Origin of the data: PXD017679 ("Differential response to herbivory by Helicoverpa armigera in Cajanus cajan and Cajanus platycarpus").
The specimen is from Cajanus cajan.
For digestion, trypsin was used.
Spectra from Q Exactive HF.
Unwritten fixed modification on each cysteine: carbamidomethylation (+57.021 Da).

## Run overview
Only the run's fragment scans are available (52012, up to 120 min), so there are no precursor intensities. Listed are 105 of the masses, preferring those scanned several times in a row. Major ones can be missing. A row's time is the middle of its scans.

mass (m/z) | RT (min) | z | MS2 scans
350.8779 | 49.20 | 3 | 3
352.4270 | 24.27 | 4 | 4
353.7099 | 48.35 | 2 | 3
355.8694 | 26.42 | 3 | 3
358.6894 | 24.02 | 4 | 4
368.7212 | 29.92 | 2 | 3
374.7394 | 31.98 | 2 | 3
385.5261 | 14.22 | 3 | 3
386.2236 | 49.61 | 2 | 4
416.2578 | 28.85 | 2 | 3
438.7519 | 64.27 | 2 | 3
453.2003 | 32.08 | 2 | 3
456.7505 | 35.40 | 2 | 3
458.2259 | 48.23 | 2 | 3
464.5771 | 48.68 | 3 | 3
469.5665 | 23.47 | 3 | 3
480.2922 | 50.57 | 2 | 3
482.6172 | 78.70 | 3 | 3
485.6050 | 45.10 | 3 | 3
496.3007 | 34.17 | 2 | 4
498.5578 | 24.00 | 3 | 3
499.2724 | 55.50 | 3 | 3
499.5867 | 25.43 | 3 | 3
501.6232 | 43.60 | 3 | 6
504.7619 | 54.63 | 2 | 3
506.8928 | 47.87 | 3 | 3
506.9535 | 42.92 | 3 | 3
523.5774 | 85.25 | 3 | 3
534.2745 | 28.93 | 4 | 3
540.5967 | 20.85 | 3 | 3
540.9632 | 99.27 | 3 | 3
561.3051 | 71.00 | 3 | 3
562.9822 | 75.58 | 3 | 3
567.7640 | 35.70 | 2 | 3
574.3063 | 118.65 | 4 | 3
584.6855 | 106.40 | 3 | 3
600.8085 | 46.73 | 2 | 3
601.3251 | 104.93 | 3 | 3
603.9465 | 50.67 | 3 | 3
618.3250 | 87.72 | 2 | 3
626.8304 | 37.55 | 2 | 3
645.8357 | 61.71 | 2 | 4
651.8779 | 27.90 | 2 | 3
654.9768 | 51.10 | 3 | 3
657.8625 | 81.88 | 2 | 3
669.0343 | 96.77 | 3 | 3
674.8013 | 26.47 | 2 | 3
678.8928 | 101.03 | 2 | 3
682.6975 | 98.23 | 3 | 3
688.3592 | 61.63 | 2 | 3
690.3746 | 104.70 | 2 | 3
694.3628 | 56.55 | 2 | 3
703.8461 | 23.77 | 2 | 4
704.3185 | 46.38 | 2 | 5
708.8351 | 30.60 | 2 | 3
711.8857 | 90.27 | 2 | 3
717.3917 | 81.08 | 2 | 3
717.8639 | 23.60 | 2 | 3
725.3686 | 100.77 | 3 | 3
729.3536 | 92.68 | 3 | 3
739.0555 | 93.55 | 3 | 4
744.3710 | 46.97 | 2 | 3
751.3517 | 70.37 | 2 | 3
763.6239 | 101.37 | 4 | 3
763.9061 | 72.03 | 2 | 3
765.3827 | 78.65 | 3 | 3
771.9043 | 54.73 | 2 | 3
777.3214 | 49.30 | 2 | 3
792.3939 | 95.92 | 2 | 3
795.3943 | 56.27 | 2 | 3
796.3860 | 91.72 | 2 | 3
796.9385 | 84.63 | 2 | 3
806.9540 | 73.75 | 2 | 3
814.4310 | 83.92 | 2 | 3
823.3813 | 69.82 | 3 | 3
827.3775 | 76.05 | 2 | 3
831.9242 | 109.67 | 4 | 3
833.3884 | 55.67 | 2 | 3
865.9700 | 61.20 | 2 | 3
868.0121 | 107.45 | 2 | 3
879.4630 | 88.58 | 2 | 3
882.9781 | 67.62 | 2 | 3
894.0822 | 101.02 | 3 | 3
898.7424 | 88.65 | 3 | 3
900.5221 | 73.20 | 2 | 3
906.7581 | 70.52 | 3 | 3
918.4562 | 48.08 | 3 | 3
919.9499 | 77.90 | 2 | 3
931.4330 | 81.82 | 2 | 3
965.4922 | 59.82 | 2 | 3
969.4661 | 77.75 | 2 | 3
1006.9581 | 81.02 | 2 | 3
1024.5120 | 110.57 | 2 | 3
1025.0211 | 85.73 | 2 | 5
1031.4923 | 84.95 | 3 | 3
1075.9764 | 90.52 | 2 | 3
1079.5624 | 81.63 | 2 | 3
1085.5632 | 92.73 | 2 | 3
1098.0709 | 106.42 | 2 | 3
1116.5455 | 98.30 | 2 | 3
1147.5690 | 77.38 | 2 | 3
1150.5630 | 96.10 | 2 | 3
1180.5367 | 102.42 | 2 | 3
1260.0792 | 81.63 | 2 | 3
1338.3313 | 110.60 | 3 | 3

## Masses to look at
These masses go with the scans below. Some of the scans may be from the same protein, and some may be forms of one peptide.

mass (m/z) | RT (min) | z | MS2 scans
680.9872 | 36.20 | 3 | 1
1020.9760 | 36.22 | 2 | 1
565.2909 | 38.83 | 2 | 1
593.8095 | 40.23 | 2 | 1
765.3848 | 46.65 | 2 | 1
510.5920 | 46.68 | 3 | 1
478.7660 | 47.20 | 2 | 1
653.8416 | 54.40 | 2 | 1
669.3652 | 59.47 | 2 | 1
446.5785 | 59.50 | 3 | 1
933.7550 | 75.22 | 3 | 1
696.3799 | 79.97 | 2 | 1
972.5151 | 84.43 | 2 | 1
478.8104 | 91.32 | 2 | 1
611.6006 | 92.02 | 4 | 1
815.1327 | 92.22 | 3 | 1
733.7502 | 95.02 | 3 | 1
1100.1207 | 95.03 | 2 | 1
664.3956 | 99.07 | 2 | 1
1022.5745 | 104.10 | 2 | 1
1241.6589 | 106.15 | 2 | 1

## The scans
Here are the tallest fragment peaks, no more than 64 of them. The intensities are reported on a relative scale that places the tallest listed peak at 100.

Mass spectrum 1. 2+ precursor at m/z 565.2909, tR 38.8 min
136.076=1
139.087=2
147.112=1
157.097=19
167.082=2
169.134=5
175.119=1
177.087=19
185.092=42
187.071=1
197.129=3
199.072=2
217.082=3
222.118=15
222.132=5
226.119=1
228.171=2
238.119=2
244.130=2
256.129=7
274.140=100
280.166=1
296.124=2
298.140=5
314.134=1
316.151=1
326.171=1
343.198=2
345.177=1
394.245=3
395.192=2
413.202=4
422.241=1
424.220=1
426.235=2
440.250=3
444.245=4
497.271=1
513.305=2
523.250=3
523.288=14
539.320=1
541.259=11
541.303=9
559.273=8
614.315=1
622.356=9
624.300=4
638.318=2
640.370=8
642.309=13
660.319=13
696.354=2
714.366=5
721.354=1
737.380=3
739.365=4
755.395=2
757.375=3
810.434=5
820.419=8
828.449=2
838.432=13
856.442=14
Peak annotations: 177.087 [y2 +SA]; 274.140 [y3 +P]; 217.082 [b2 +ES]; 316.151 [b3 +V]; 444.245 [b4 +K]; 559.273 [b5 +D]; 660.319 [b6 +T]; 757.375 [b7 +P]; 856.442 [b8 +V]; 256.129 [y3-H2O]; 199.072 [b2-H2O]; 298.140 [b3-H2O]; 426.235 [b4-H2O]; 541.259 [b5-H2O]; 642.309 [b6-H2O]; 739.365 [b7-H2O]; 838.432 [b8-H2O]; 828.449 [a8]; 157.097 [int(PS-CO)]; 167.082 [int(PS-H2O)]; 169.134 [int(PV-CO)]; 185.092 [int(PS)]; 197.129 [int(PV)]; 228.171 [int(VK)]; 244.130 [int(KD)]; 296.124 [int(DTP-H2O)]; 314.134 [int(DTP)]; 343.198 [int(VKD)]; 345.177 [int(KDT)]; 413.202 [int(DTPV)]
Best hit: ESVKDTPVPSA - 99%

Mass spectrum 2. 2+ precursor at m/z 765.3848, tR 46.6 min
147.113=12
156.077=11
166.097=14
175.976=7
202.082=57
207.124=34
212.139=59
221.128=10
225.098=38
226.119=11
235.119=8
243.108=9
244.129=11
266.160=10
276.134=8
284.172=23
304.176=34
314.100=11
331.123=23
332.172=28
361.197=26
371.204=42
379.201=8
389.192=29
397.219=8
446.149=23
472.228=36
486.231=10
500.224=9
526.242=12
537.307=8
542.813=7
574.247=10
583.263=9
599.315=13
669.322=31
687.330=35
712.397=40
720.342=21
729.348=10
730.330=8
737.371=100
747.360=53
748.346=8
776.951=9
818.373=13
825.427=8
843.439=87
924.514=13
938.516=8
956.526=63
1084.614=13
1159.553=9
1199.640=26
Peak annotations: 147.113 [y1 +K]; 284.172 [y2 +H]; 371.204 [y3 +S]; 486.231 [y4 +D]; 599.315 [y5 +L]; 712.397 [y6 +L]; 843.439 [y7 +M]; 956.526 [y8 +I]; 1084.614 [y9 +K]; 542.813 [y9 2+]; 1199.640 [y10 +D]; 202.082 [b2 +SN]; 331.123 [b3 +E]; 446.149 [b4 +D]; 574.247 [b5 +K]; 687.330 [b6 +I]; 818.373 [b7 +M]; 266.160 [y2-H2O]; 825.427 [y7-H2O]; 938.516 [y8-H2O]; 314.100 [b3-NH3]; 669.322 [b6-H2O]; 225.098 [int(SH)]; 244.129 [int(DK)]
Best hit: SNEDKIMLLDSHK - 99%

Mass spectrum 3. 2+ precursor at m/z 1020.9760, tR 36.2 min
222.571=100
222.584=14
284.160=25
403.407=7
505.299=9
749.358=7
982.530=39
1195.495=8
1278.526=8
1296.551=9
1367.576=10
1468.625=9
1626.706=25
Peak annotations: 505.299 [y4]; 749.358 [y6 +ED]; 1195.495 [y10]; 1296.551 [y11 +T]; 1367.576 [y12 +A]; 1468.625 [y13 +T]; 1626.706 [y15 +GT]; 1278.526 [y11-H2O]; 284.160 [b3-H2O]
Best hit: ITSLGTTATEDSDEDTKEK - 90%

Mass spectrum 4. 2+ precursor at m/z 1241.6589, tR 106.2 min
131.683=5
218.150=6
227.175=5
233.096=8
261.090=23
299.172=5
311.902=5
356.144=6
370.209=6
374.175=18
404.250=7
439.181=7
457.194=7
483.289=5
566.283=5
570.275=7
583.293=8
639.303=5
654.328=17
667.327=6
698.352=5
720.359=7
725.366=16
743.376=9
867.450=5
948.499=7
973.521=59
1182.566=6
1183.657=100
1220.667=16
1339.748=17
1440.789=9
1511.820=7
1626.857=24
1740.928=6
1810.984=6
Peak annotations: 218.150 [y2 +AK]; 404.250 [y4 +SV]; 973.521 [y9]; 1183.657 [y11 +PL]; 1339.748 [y13 +GV]; 1440.789 [y14 +T]; 1511.820 [y15 +A]; 1626.857 [y16 +D]; 1810.984 [y18 +AL]; 261.090 [b2 +EM]; 374.175 [b3 +L]; 743.376 [b8]; 583.293 [b6-H2O]; 654.328 [b7-H2O]; 725.366 [b8-H2O]; 233.096 [a2]; 227.175 [int(LL)]; 299.172 [int(LGGA)]; 356.144 [int(PEE)]; 457.194 [int(PEET)]; 566.283 [int(PLPEE)]; 570.275 [int(PEETL)]; 667.327 [int(PLPEET)]
Best hit: EMLLGGAALDATGVPLPEETLSVAK - 99%

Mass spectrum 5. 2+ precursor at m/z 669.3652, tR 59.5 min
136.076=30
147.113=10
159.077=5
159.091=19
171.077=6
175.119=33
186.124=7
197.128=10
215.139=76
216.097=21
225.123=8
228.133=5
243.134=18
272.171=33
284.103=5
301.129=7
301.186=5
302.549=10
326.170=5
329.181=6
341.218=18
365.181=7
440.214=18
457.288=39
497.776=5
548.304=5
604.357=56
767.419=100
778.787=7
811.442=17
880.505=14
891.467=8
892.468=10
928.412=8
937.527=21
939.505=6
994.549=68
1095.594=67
Peak annotations: 175.119 [y1 +R]; 272.171 [y2 +P]; 457.288 [y4 +GK]; 604.357 [y5 +F]; 767.419 [y6 +Y]; 880.505 [y7 +I]; 937.527 [y8 +G]; 994.549 [y9 +G]; 497.776 [y9 2+]; 1095.594 [y10 +T]; 548.304 [y10 2+]; 243.134 [b2 +EL]; 225.123 [b2-H2O]; 326.170 [b3-H2O]; 440.214 [b5-H2O]; 215.139 [a2]; 159.077 [int(TG)]; 186.124 [int(GK)]; 216.097 [int(TGG)]; 228.133 [int(GGI)]; 329.181 [int(LTGG)]; 136.076 [Imm-Y]
Best hit: ELTGGIYFGKPR - 99%

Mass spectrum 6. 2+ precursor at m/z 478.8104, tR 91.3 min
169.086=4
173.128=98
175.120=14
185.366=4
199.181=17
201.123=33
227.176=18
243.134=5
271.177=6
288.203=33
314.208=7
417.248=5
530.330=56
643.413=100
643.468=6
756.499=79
Peak annotations: 530.330 [y5]; 643.413 [y6 +I]; 756.499 [y7 +I]; 201.123 [b2 +TV]; 314.208 [b3 +I]; 173.128 [a2]; 199.181 [int(II-CO)]; 227.176 [int(II)]
Best hit: TVIIAVVNK - 80%

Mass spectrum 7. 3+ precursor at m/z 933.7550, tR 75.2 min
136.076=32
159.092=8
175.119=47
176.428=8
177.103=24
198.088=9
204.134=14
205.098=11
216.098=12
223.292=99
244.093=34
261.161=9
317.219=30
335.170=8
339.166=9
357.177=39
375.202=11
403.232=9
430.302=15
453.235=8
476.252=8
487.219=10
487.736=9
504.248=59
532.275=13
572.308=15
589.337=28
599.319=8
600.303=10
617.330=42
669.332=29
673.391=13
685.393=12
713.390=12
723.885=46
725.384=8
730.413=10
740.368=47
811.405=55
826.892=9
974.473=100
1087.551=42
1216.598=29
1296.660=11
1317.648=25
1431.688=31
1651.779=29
Peak annotations: 175.119 [y1 +R]; 403.232 [y3 +ID]; 532.275 [y4 +E]; 669.332 [y5 +H]; 335.170 [y5 2+]; 740.368 [y6 +A]; 811.405 [y7 +A]; 974.473 [y8 +Y]; 487.736 [y8 2+]; 1087.551 [y9 +I]; 1216.598 [y10 +E]; 1317.648 [y11 +T]; 1431.688 [y12 +N]; 1651.779 [y14 +GY]; 205.098 [b2 +GF]; 177.103 [a2]; 198.088 [int(TN-H2O)]; 216.098 [int(TN)]; 244.093 [int(NE)]; 136.076 [Imm-Y]
Best hit: GFGTNENGEEIGYNTEIYAAHEIDR - 99%

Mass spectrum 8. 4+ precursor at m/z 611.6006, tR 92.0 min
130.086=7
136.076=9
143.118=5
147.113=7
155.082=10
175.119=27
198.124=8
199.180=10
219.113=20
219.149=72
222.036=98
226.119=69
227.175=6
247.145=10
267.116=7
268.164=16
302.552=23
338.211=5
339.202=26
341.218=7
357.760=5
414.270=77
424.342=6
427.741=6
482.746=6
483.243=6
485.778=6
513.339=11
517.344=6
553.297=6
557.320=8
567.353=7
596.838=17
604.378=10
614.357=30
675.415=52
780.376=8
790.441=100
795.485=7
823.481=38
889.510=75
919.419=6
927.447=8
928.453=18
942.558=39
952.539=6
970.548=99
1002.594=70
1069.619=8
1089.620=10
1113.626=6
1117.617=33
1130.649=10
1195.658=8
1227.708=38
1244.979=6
Peak annotations: 175.119 [y1 +R]; 517.344 [y4 +TLK]; 604.378 [y5 +S]; 675.415 [y6 +A]; 338.211 [y6 2+]; 790.441 [y7 +D]; 889.510 [y8 +V]; 1002.594 [y9 +L]; 1130.649 [y10 +Q]; 1227.708 [y11 +P]; 614.357 [y11 2+]; 247.145 [b2 +VF]; 970.548 [b9]; 485.778 [b9 2+]; 1069.619 [b10 +V]; 1113.626 [y10-NH3]; 557.320 [y10-NH3 2+]; 952.539 [b9-H2O]; 219.149 [a2]; 942.558 [a9]; 198.124 [int(PQ-CO)]; 219.113 [int(FA)]; 226.119 [int(PQ)]; 339.202 [int(PQL)]; 341.218 [int(QLV)]; 553.297 [int(PQLVD)]
Best hit: VFANLRPATVFPQLVDASTLKR - 99%

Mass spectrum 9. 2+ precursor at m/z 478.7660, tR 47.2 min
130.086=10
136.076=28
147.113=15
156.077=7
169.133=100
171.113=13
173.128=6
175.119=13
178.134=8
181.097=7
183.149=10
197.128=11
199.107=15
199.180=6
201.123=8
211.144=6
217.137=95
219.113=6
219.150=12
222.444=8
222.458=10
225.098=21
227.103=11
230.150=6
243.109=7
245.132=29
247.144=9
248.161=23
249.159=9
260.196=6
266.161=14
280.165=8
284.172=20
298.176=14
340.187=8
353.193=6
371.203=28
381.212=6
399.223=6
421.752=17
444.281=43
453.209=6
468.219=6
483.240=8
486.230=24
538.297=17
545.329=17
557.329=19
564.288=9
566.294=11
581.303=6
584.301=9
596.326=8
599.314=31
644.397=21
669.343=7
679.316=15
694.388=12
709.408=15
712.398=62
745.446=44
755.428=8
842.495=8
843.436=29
Compared with scan 2, the neutral mass is about 573.24 Da lighter. The peaks in common include that scan's y1, y2, y3, y4, y5, y6 and y7. Shifted by that mass: that scan's b7 to 245.132 (b2 here).
Peak annotations: 147.113 [y1 +K]; 284.172 [y2 +H]; 371.203 [y3 +S]; 486.230 [y4 +D]; 599.314 [y5 +L]; 712.398 [y6 +L]; 843.436 [y7 +M]; 245.132 [b2 +IM]; 130.086 [y1-NH3]; 266.161 [y2-H2O]; 353.193 [y3-H2O]; 468.219 [y4-H2O]; 581.303 [y5-H2O]; 694.388 [y6-H2O]; 217.137 [a2]; 453.209 [int(LDSH)]
Best hit: IMLLDSHK - 99%

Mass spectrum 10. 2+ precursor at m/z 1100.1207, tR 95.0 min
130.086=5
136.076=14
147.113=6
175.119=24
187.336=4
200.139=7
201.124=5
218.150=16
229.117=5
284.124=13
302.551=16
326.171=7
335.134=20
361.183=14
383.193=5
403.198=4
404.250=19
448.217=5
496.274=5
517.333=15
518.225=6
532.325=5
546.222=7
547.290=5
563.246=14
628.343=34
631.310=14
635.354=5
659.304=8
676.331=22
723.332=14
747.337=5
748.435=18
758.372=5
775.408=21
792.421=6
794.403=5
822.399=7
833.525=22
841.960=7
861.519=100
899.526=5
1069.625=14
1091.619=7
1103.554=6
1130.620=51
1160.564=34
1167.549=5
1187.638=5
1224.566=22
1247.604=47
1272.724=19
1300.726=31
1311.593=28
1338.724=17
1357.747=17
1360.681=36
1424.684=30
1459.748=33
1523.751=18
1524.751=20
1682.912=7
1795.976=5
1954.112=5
Peak annotations: 147.113 [y1 +K]; 218.150 [y2 +A]; 404.250 [y4 +SV]; 517.333 [y5 +I]; 899.526 [y9]; 1069.625 [y11 +GI]; 1338.724 [y14 +PGD]; 635.354 [b5]; 748.435 [b6 +L]; 861.519 [b7 +L]; 1130.620 [b10 +PGD]; 1187.638 [b11 +G]; 1300.726 [b12 +I]; 1357.747 [b13 +G]; 792.421 [b15 2+ +PE]; 1682.912 [b16 +V]; 841.960 [b16 2+]; 130.086 [y1-NH3]; 200.139 [y2-H2O]; 201.124 [y2-NH3]; 833.525 [a7]; 1272.724 [a12]; 1091.619 [precursor-NH3 2+]; 284.124 [int(GPE)]; 326.171 [int(PEV)]; 383.193 [int(LPGD)]; 136.076 [Imm-Y]
Best hit: RYTITLLPGDGIGPEVISVAK - 99%
Apparently also in the isolation window: DLYGNIVLSGGSTM(+15.99)FPGIADR (2+), giving 175.119 [y1]; 229.117 [b2]; 361.183 [y3]; 563.246 [b5]; 628.343 [y6]; 676.331 [b6]; 775.408 [y7]; 1167.549 [y11]; 1224.566 [y12]; 1311.593 [y13]; 1424.684 [y14]; 1523.751 [y15]

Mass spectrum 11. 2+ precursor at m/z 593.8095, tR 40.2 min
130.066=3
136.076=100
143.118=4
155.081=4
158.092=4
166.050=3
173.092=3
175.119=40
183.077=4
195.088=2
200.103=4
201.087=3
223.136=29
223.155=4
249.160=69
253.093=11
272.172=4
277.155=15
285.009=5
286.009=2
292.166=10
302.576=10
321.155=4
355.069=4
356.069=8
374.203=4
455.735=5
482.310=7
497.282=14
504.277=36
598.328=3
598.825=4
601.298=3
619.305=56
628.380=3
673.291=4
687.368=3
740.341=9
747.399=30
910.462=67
Peak annotations: 175.119 [y1 +R]; 504.277 [y4 +TLD]; 619.305 [y5 +D]; 747.399 [y6 +K]; 374.203 [y6 2+]; 910.462 [y7 +Y]; 455.735 [y7 2+]; 277.155 [b2 +YI]; 158.092 [y1-NH3]; 601.298 [y5-H2O]; 249.160 [a2]; 292.166 [int(YK)]; 136.076 [Imm-Y]
Best hit: YIYKDTLDR - 99%

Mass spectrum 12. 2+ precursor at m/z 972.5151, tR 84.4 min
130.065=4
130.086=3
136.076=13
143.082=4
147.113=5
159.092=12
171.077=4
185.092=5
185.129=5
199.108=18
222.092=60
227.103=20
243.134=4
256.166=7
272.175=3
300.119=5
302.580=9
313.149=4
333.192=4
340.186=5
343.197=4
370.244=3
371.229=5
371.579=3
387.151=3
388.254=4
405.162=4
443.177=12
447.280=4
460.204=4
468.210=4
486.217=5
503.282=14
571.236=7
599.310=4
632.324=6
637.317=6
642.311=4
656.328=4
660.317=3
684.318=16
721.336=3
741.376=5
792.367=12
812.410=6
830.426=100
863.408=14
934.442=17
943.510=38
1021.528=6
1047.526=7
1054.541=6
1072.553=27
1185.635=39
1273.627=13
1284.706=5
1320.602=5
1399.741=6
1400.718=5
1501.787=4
Peak annotations: 147.113 [y1 +K]; 388.254 [y3 +QL]; 503.282 [y4 +D]; 632.324 [y5 +E]; 830.426 [y7 +PT]; 943.510 [y8 +L]; 1072.553 [y9 +E]; 1185.635 [y10 +I]; 1284.706 [y11 +V]; 1399.741 [y12 +D]; 143.082 [b2 +AA]; 256.166 [b3 +L]; 343.197 [b4 +S]; 660.317 [b7 +TTD]; 130.086 [y1-NH3]; 370.244 [y3-H2O]; 371.229 [y3-NH3]; 812.410 [y7-H2O]; 1054.541 [y9-H2O]; 642.311 [b7-H2O]; 741.376 [b8-H2O]; 185.129 [int(AL)]; 199.108 [int(PT)]; 243.134 [int(IE)]; 340.186 [int(ELP)]; 405.162 [int(STTD)]; 443.177 [int(PTED)]; 486.217 [int(EDQL)]; 571.236 [int(PTEDQ)]; 684.318 [int(PTEDQL)]
Best hit: AALSTTDVIELPTEDQLK - 99%

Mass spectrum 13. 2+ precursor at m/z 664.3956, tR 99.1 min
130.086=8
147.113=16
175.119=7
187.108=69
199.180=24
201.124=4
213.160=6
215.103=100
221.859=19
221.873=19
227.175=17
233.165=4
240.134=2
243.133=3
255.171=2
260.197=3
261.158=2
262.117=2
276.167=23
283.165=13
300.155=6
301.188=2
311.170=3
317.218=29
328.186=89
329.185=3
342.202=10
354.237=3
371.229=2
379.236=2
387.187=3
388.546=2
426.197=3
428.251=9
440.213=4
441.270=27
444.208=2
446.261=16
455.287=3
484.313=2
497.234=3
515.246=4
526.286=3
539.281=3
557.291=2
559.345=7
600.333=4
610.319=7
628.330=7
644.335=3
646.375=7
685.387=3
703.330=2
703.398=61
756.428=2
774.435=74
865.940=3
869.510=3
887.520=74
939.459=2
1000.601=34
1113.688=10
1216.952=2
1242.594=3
Peak annotations: 147.113 [y1 +K]; 260.197 [y2 +I]; 317.218 [y3 +G]; 446.261 [y4 +E]; 559.345 [y5 +L]; 646.375 [y6 +S]; 703.398 [y7 +G]; 774.435 [y8 +A]; 887.520 [y9 +L]; 1000.601 [y10 +L]; 1113.688 [y11 +L]; 215.103 [b2 +DV]; 328.186 [b3 +L]; 441.270 [b4 +L]; 130.086 [y1-NH3]; 428.251 [y4-H2O]; 685.387 [y7-H2O]; 756.428 [y8-H2O]; 869.510 [y9-H2O]; 187.108 [a2]; 199.180 [int(LL-CO)]; 201.124 [int(SL)]; 213.160 [int(VL)]; 227.175 [int(LL)]; 243.133 [int(LE)]; 300.155 [int(LEG)]; 387.187 [int(GSLE)]
Best hit: DVLLLAGSLEGIK - 99%

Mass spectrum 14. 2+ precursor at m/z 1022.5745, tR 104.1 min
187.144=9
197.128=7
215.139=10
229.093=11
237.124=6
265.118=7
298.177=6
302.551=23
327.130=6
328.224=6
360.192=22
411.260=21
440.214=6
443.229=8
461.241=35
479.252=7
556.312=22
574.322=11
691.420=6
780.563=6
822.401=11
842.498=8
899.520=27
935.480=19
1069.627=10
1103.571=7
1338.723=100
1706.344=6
Peak annotations: 842.498 [y8]; 899.520 [y9 +G]; 1069.627 [y11 +GI]; 1338.723 [y14 +PGD]; 265.118 [b2 +YT]; 479.252 [b4 +IT]; 360.192 [b3-H2O]; 461.241 [b4-H2O]; 574.322 [b5-H2O]; 237.124 [a2]; 187.144 [int(TI-CO)]; 197.128 [int(TI-H2O)]; 215.139 [int(TI)]; 327.130 [int(PGDG)]; 328.224 [int(ITL)]; 440.214 [int(PGDGI)]
Best hit: YTITLLPGDGIGPEVISVAK via the M+1 peak - 90%

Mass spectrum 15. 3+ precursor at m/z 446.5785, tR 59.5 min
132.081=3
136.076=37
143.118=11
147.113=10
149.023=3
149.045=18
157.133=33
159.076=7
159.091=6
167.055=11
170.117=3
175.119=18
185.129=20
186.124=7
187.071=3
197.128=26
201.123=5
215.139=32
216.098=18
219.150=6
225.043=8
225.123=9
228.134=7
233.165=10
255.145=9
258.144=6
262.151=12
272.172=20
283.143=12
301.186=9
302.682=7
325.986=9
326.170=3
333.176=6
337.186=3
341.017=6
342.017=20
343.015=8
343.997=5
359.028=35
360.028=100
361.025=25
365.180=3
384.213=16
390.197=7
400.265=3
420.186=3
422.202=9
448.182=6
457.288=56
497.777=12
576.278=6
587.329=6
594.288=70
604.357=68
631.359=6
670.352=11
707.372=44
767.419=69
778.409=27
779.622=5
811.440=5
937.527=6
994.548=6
Same neutral mass as scan 5, at another charge and at about the same time. The peaks in common include that scan's y1, y2, y4, y5, y6, y8, y9 and y9 2+.
Peak annotations: 175.119 [y1 +R]; 272.172 [y2 +P]; 400.265 [y3 +K]; 457.288 [y4 +G]; 604.357 [y5 +F]; 302.682 [y5 2+]; 767.419 [y6 +Y]; 384.213 [y6 2+]; 937.527 [y8 +GI]; 994.548 [y9 +G]; 497.777 [y9 2+]; 255.145 [y2-NH3]; 587.329 [y5-NH3]; 225.123 [b2-H2O]; 326.170 [b3-H2O]; 215.139 [a2]; 216.098 [int(TGG)]; 228.134 [int(GGI)]; 136.076 [Imm-Y]
Best hit: ELTGGIYFGKPR - 99%

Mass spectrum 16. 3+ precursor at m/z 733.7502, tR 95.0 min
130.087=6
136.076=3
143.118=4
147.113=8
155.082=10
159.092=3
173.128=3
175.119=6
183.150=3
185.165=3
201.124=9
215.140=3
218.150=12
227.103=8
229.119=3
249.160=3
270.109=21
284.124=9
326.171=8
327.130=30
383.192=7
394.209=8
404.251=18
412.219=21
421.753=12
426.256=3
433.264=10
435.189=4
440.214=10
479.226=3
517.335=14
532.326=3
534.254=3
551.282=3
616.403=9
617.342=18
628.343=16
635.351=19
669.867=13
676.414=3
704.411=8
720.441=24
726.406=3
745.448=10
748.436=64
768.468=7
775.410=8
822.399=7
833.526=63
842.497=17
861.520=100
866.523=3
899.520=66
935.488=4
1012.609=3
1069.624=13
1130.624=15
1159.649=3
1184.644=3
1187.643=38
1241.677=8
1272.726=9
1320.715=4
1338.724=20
The same neutral mass as scan 10, at another charge and at about the same time. Shared peaks include scan 10's b11, y1, y2, y4, y5, y9, y11 and y14.
Peak annotations: 147.113 [y1 +K]; 218.150 [y2 +A]; 404.251 [y4 +SV]; 517.335 [y5 +I]; 616.403 [y6 +V]; 745.448 [y7 +E]; 842.497 [y8 +P]; 421.753 [y8 2+]; 899.520 [y9 +G]; 1012.609 [y10 +I]; 1069.624 [y11 +G]; 1184.644 [y12 +D]; 1241.677 [y13 +G]; 1338.724 [y14 +P]; 669.867 [y14 2+]; 726.406 [y15 2+ +L]; 635.351 [b5]; 748.436 [b6 +L]; 861.520 [b7 +L]; 1130.624 [b10 +PGD]; 1187.643 [b11 +G]; 130.087 [y1-NH3]; 201.124 [y2-NH3]; 1320.715 [y14-H2O]; 617.342 [b5-H2O]; 720.441 [a6]; 833.526 [a7]; 1159.649 [a11]; 155.082 [int(PG)]; 215.140 [int(TI)]; 227.103 [int(PE)]; 229.119 [int(EV)]; 270.109 [int(PGD)]; 284.124 [int(GPE)]; 326.171 [int(PEV)]; 327.130 [int(PGDG)]; 383.192 [int(LPGD)]; 440.214 [int(PGDGI)]; 136.076 [Imm-Y]
Best hit: RYTITLLPGDGIGPEVISVAK - 99%

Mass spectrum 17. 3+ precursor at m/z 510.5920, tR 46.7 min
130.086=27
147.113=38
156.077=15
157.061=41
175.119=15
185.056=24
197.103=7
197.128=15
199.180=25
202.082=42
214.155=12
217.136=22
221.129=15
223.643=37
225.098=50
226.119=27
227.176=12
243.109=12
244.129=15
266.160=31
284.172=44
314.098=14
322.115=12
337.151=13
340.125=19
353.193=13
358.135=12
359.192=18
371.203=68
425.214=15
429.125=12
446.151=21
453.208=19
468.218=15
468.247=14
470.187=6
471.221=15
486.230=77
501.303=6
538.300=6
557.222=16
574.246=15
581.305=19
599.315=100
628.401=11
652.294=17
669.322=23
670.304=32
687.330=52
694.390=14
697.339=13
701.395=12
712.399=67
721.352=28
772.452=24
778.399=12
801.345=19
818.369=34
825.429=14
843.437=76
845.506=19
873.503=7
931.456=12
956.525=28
Same neutral mass as scan 2, in a different charge state and at about the same time. The peaks in common include scan 2's y1, y2, y3, y4, y5, y6, y7 and y8.
Peak annotations: 147.113 [y1 +K]; 284.172 [y2 +H]; 371.203 [y3 +S]; 486.230 [y4 +D]; 599.315 [y5 +L]; 712.399 [y6 +L]; 843.437 [y7 +M]; 956.525 [y8 +I]; 202.082 [b2 +SN]; 446.151 [b4 +ED]; 574.246 [b5 +K]; 687.330 [b6 +I]; 818.369 [b7 +M]; 931.456 [b8 +L]; 130.086 [y1-NH3]; 266.160 [y2-H2O]; 353.193 [y3-H2O]; 468.218 [y4-H2O]; 581.305 [y5-H2O]; 694.390 [y6-H2O]; 825.429 [y7-H2O]; 185.056 [b2-NH3]; 314.098 [b3-NH3]; 429.125 [b4-NH3]; 557.222 [b5-NH3]; 669.322 [b6-H2O]; 670.304 [b6-NH3]; 801.345 [b7-NH3]; 197.103 [int(SH-CO)]; 199.180 [int(LL-CO)]; 225.098 [int(SH)]; 227.176 [int(LL)]; 244.129 [int(DK)]; 322.115 [int(DSH-H2O)]; 340.125 [int(DSH)]; 453.208 [int(LDSH)]
Best hit: SNEDKIMLLDSHK - 99%

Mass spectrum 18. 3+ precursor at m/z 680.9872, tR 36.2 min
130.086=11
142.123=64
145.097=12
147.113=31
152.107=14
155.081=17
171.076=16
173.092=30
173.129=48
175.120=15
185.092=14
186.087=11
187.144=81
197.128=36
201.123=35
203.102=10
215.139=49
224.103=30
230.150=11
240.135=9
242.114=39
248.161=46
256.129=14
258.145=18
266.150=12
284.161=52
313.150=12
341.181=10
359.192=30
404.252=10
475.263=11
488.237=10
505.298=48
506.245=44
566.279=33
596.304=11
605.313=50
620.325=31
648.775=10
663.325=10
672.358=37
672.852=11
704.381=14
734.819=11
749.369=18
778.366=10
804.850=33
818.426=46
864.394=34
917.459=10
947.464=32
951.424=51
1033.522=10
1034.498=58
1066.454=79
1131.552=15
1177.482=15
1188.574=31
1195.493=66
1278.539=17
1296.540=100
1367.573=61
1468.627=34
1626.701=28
The same neutral mass as scan 3, in a different charge state and at about the same time. Shared peaks include that scan's y4, y6, y10, y11, y12, y13 and y15.
Peak annotations: 147.113 [y1 +K]; 404.252 [y3 +KE]; 505.298 [y4 +T]; 620.325 [y5 +D]; 749.369 [y6 +E]; 864.394 [y7 +D]; 951.424 [y8 +S]; 1066.454 [y9 +D]; 1195.493 [y10 +E]; 1296.540 [y11 +T]; 648.775 [y11 2+]; 1367.573 [y12 +A]; 1468.627 [y13 +T]; 734.819 [y13 2+]; 1626.701 [y15 +GT]; 215.139 [b2 +IT]; 130.086 [y1-NH3]; 258.145 [y2-H2O]; 1177.482 [y10-H2O]; 1278.539 [y11-H2O]; 804.850 [y15-H2O 2+]; 197.128 [b2-H2O]; 284.161 [b3-H2O]; 187.144 [a2]; 173.129 [int(SL-CO)]; 185.092 [int(TT-H2O)]; 201.123 [int(SL)]; 203.102 [int(TT)]; 230.150 [int(TK)]; 341.181 [int(TKE-H2O)]; 359.192 [int(TKE)]
Best hit: ITSLGTTATEDSDEDTKEK - 99%
Apparently also in the isolation window: ATGPSENVVEETK (2+), giving 173.092 [b2]; 248.161 [y2]; 506.245 [y4]; 605.313 [y5]; 704.381 [y6]; 818.426 [y7]; 947.464 [y8]; 1034.498 [y9]; 1131.552 [y10]; 1188.574 [y11]

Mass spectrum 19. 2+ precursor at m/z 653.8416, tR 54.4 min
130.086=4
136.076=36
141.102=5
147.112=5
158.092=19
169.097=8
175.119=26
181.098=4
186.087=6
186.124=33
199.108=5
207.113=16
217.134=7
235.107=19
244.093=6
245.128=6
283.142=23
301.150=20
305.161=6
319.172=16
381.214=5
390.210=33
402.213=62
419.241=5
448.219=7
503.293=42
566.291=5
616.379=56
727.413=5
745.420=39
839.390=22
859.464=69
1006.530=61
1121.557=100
Peak annotations: 175.119 [y1 +R]; 319.172 [y3 +SG]; 390.210 [y4 +A]; 503.293 [y5 +L]; 616.379 [y6 +L]; 745.420 [y7 +E]; 859.464 [y8 +N]; 1006.530 [y9 +F]; 1121.557 [y10 +D]; 186.124 [b2 +GK]; 301.150 [b3 +D]; 448.219 [b4 +F]; 158.092 [y1-NH3]; 727.413 [y7-H2O]; 169.097 [b2-NH3]; 283.142 [b3-H2O]; 244.093 [int(NE)]
Best hit: GKDFNELLASGR - 99%

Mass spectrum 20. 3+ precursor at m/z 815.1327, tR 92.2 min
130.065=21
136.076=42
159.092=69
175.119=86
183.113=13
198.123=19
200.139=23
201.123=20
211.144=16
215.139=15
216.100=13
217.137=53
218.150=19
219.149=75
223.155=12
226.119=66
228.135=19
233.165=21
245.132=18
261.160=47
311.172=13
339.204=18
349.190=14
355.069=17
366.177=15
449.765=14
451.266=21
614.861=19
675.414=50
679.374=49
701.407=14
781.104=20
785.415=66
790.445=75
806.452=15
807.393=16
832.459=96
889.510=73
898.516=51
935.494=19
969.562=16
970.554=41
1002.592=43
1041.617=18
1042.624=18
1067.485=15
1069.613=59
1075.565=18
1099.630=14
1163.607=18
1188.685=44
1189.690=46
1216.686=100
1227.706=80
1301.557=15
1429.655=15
Same neutral mass as scan 8, at another charge and at about the same time. The peaks in common include scan 8's b9, b10, y1, y6, y7, y8, y9 and y11.
Peak annotations: 175.119 [y1 +R]; 675.414 [y6]; 790.445 [y7 +D]; 889.510 [y8 +V]; 1002.592 [y9 +L]; 1227.706 [y11 +PQ]; 701.407 [b6]; 970.554 [b9 +PAT]; 1069.613 [b10 +V]; 1216.686 [b11 +F]; 200.139 [y3-NH3 2+]; 679.374 [y12-NH3 2+]; 219.149 [a2]; 1041.617 [a10]; 1188.685 [a11]; 183.113 [int(TV-H2O)]; 198.123 [int(PQ-CO)]; 201.123 [int(TV)]; 215.139 [int(TL)]; 226.119 [int(PQ)]; 228.135 [int(NL)]; 339.204 [int(PQL)]; 1042.624 [a10 isotope]; 1189.690 [a11 isotope]
Best hit: VFANLRPATVFPQLVDASTLKR - 90%

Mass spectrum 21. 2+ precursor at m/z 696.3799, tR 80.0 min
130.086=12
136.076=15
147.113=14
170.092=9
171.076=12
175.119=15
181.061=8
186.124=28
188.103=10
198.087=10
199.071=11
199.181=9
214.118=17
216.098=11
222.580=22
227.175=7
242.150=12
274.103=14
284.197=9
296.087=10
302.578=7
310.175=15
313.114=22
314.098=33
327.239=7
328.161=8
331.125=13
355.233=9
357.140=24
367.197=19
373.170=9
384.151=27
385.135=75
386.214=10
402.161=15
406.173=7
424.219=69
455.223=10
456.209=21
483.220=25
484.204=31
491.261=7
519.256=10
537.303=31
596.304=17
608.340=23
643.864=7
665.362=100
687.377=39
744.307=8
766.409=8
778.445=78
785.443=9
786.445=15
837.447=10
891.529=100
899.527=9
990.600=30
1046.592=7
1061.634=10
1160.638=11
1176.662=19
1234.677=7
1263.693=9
Peak annotations: 147.113 [y1 +K]; 310.175 [y2 +Y]; 367.197 [y3 +G]; 424.219 [y4 +G]; 537.303 [y5 +I]; 608.340 [y6 +A]; 665.362 [y7 +G]; 778.445 [y8 +L]; 891.529 [y9 +L]; 990.600 [y10 +V]; 1061.634 [y11 +A]; 1176.662 [y12 +D]; 1263.693 [y13 +S]; 216.098 [b2 +QS]; 331.125 [b3 +D]; 402.161 [b4 +A]; 130.086 [y1-NH3]; 198.087 [b2-H2O]; 199.071 [b2-NH3]; 313.114 [b3-H2O]; 314.098 [b3-NH3]; 384.151 [b4-H2O]; 385.135 [b4-NH3]; 483.220 [b5-H2O]; 484.204 [b5-NH3]; 596.304 [b6-H2O]; 766.409 [b8-H2O]; 837.447 [b9-H2O]; 188.103 [a2]; 687.377 [precursor-H2O 2+]; 199.181 [int(LL-CO)]; 227.175 [int(LL)]; 242.150 [int(LGA)]; 274.103 [int(SDA)]; 284.197 [int(AVL)]; 355.233 [int(LLGA)]; 373.170 [int(SDAV)]; 136.076 [Imm-Y]
Best hit: QSDAVLLGAIGGYK - 99%

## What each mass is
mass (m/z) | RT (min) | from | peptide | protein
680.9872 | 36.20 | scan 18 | ITSLGTTATEDSDEDTKEK | Protein HHL1, chloroplastic (A0A151U8U0)
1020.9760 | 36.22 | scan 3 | ITSLGTTATEDSDEDTKEK | Protein HHL1, chloroplastic (A0A151U8U0)
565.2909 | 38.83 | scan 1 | ESVKDTPVPSA | Proteasome subunit beta (A0A151U7Y1)
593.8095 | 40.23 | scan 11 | YIYKDTLDR | Protein HHL1, chloroplastic (A0A151U8U0)
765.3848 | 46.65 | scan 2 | SNEDKIMLLDSHK | Proteasome subunit beta (A0A151U7Y1)
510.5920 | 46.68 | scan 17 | SNEDKIMLLDSHK | Proteasome subunit beta (A0A151U7Y1)
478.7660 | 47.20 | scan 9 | IMLLDSHK | Proteasome subunit beta (A0A151U7Y1)
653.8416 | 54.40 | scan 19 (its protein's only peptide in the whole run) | GKDFNELLASGR | 60S acidic ribosomal protein P2B (A0A151R6V4) (rests on one peptide)
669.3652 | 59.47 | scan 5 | ELTGGIYFGKPR | 3-isopropylmalate dehydrogenase (A0A151SPV9)
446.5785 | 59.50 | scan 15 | ELTGGIYFGKPR | 3-isopropylmalate dehydrogenase (A0A151SPV9)
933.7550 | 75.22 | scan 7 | GFGTNENGEEIGYNTEIYAAHEIDR | 3-isopropylmalate dehydrogenase (A0A151SPV9)
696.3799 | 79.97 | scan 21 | QSDAVLLGAIGGYK | 3-isopropylmalate dehydrogenase (A0A151SPV9)
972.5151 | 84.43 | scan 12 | AALSTTDVIELPTEDQLK | Protein HHL1, chloroplastic (A0A151U8U0)
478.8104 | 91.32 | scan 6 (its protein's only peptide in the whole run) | TVIIAVVNK (uncertain) | Uncharacterized protein At1g28695 family (A0A151R372), if the peptide is right (rests on one peptide)
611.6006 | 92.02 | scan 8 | VFANLRPATVFPQLVDASTLKR | 3-isopropylmalate dehydrogenase (A0A151SPV9)
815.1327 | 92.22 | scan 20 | VFANLRPATVFPQLVDASTLKR | 3-isopropylmalate dehydrogenase (A0A151SPV9)
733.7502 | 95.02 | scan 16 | RYTITLLPGDGIGPEVISVAK | 3-isopropylmalate dehydrogenase (A0A151SPV9)
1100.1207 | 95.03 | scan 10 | RYTITLLPGDGIGPEVISVAK | 3-isopropylmalate dehydrogenase (A0A151SPV9)
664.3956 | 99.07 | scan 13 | DVLLLAGSLEGIK | 3-isopropylmalate dehydrogenase (A0A151SPV9)
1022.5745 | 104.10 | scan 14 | YTITLLPGDGIGPEVISVAK via the M+1 peak | 3-isopropylmalate dehydrogenase (A0A151SPV9)
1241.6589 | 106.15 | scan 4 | EMLLGGAALDATGVPLPEETLSVAK | 3-isopropylmalate dehydrogenase (A0A151SPV9)

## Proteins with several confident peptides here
- Scans 1, 2, 9 and 17: 3 peptides of Proteasome subunit beta (KK1_008128, A0A151U7Y1). These scans cover residues 30-42 and 194-204 of its 204 residues.
- Scans 3, 11, 12 and 18: 3 peptides of Protein HHL1, chloroplastic (KK1_019914, A0A151U8U0). These scans cover residues 120-128, 172-189 and 209-227 of its 229 residues.
- Scans 4, 5, 7, 8, 10, 13, 14, 15, 16, 20 and 21: 8 peptides of 3-isopropylmalate dehydrogenase (KK1_003019, A0A151SPV9). These scans cover residues 41-74, 79-117, 140-161 and 174-210 of its 405 residues.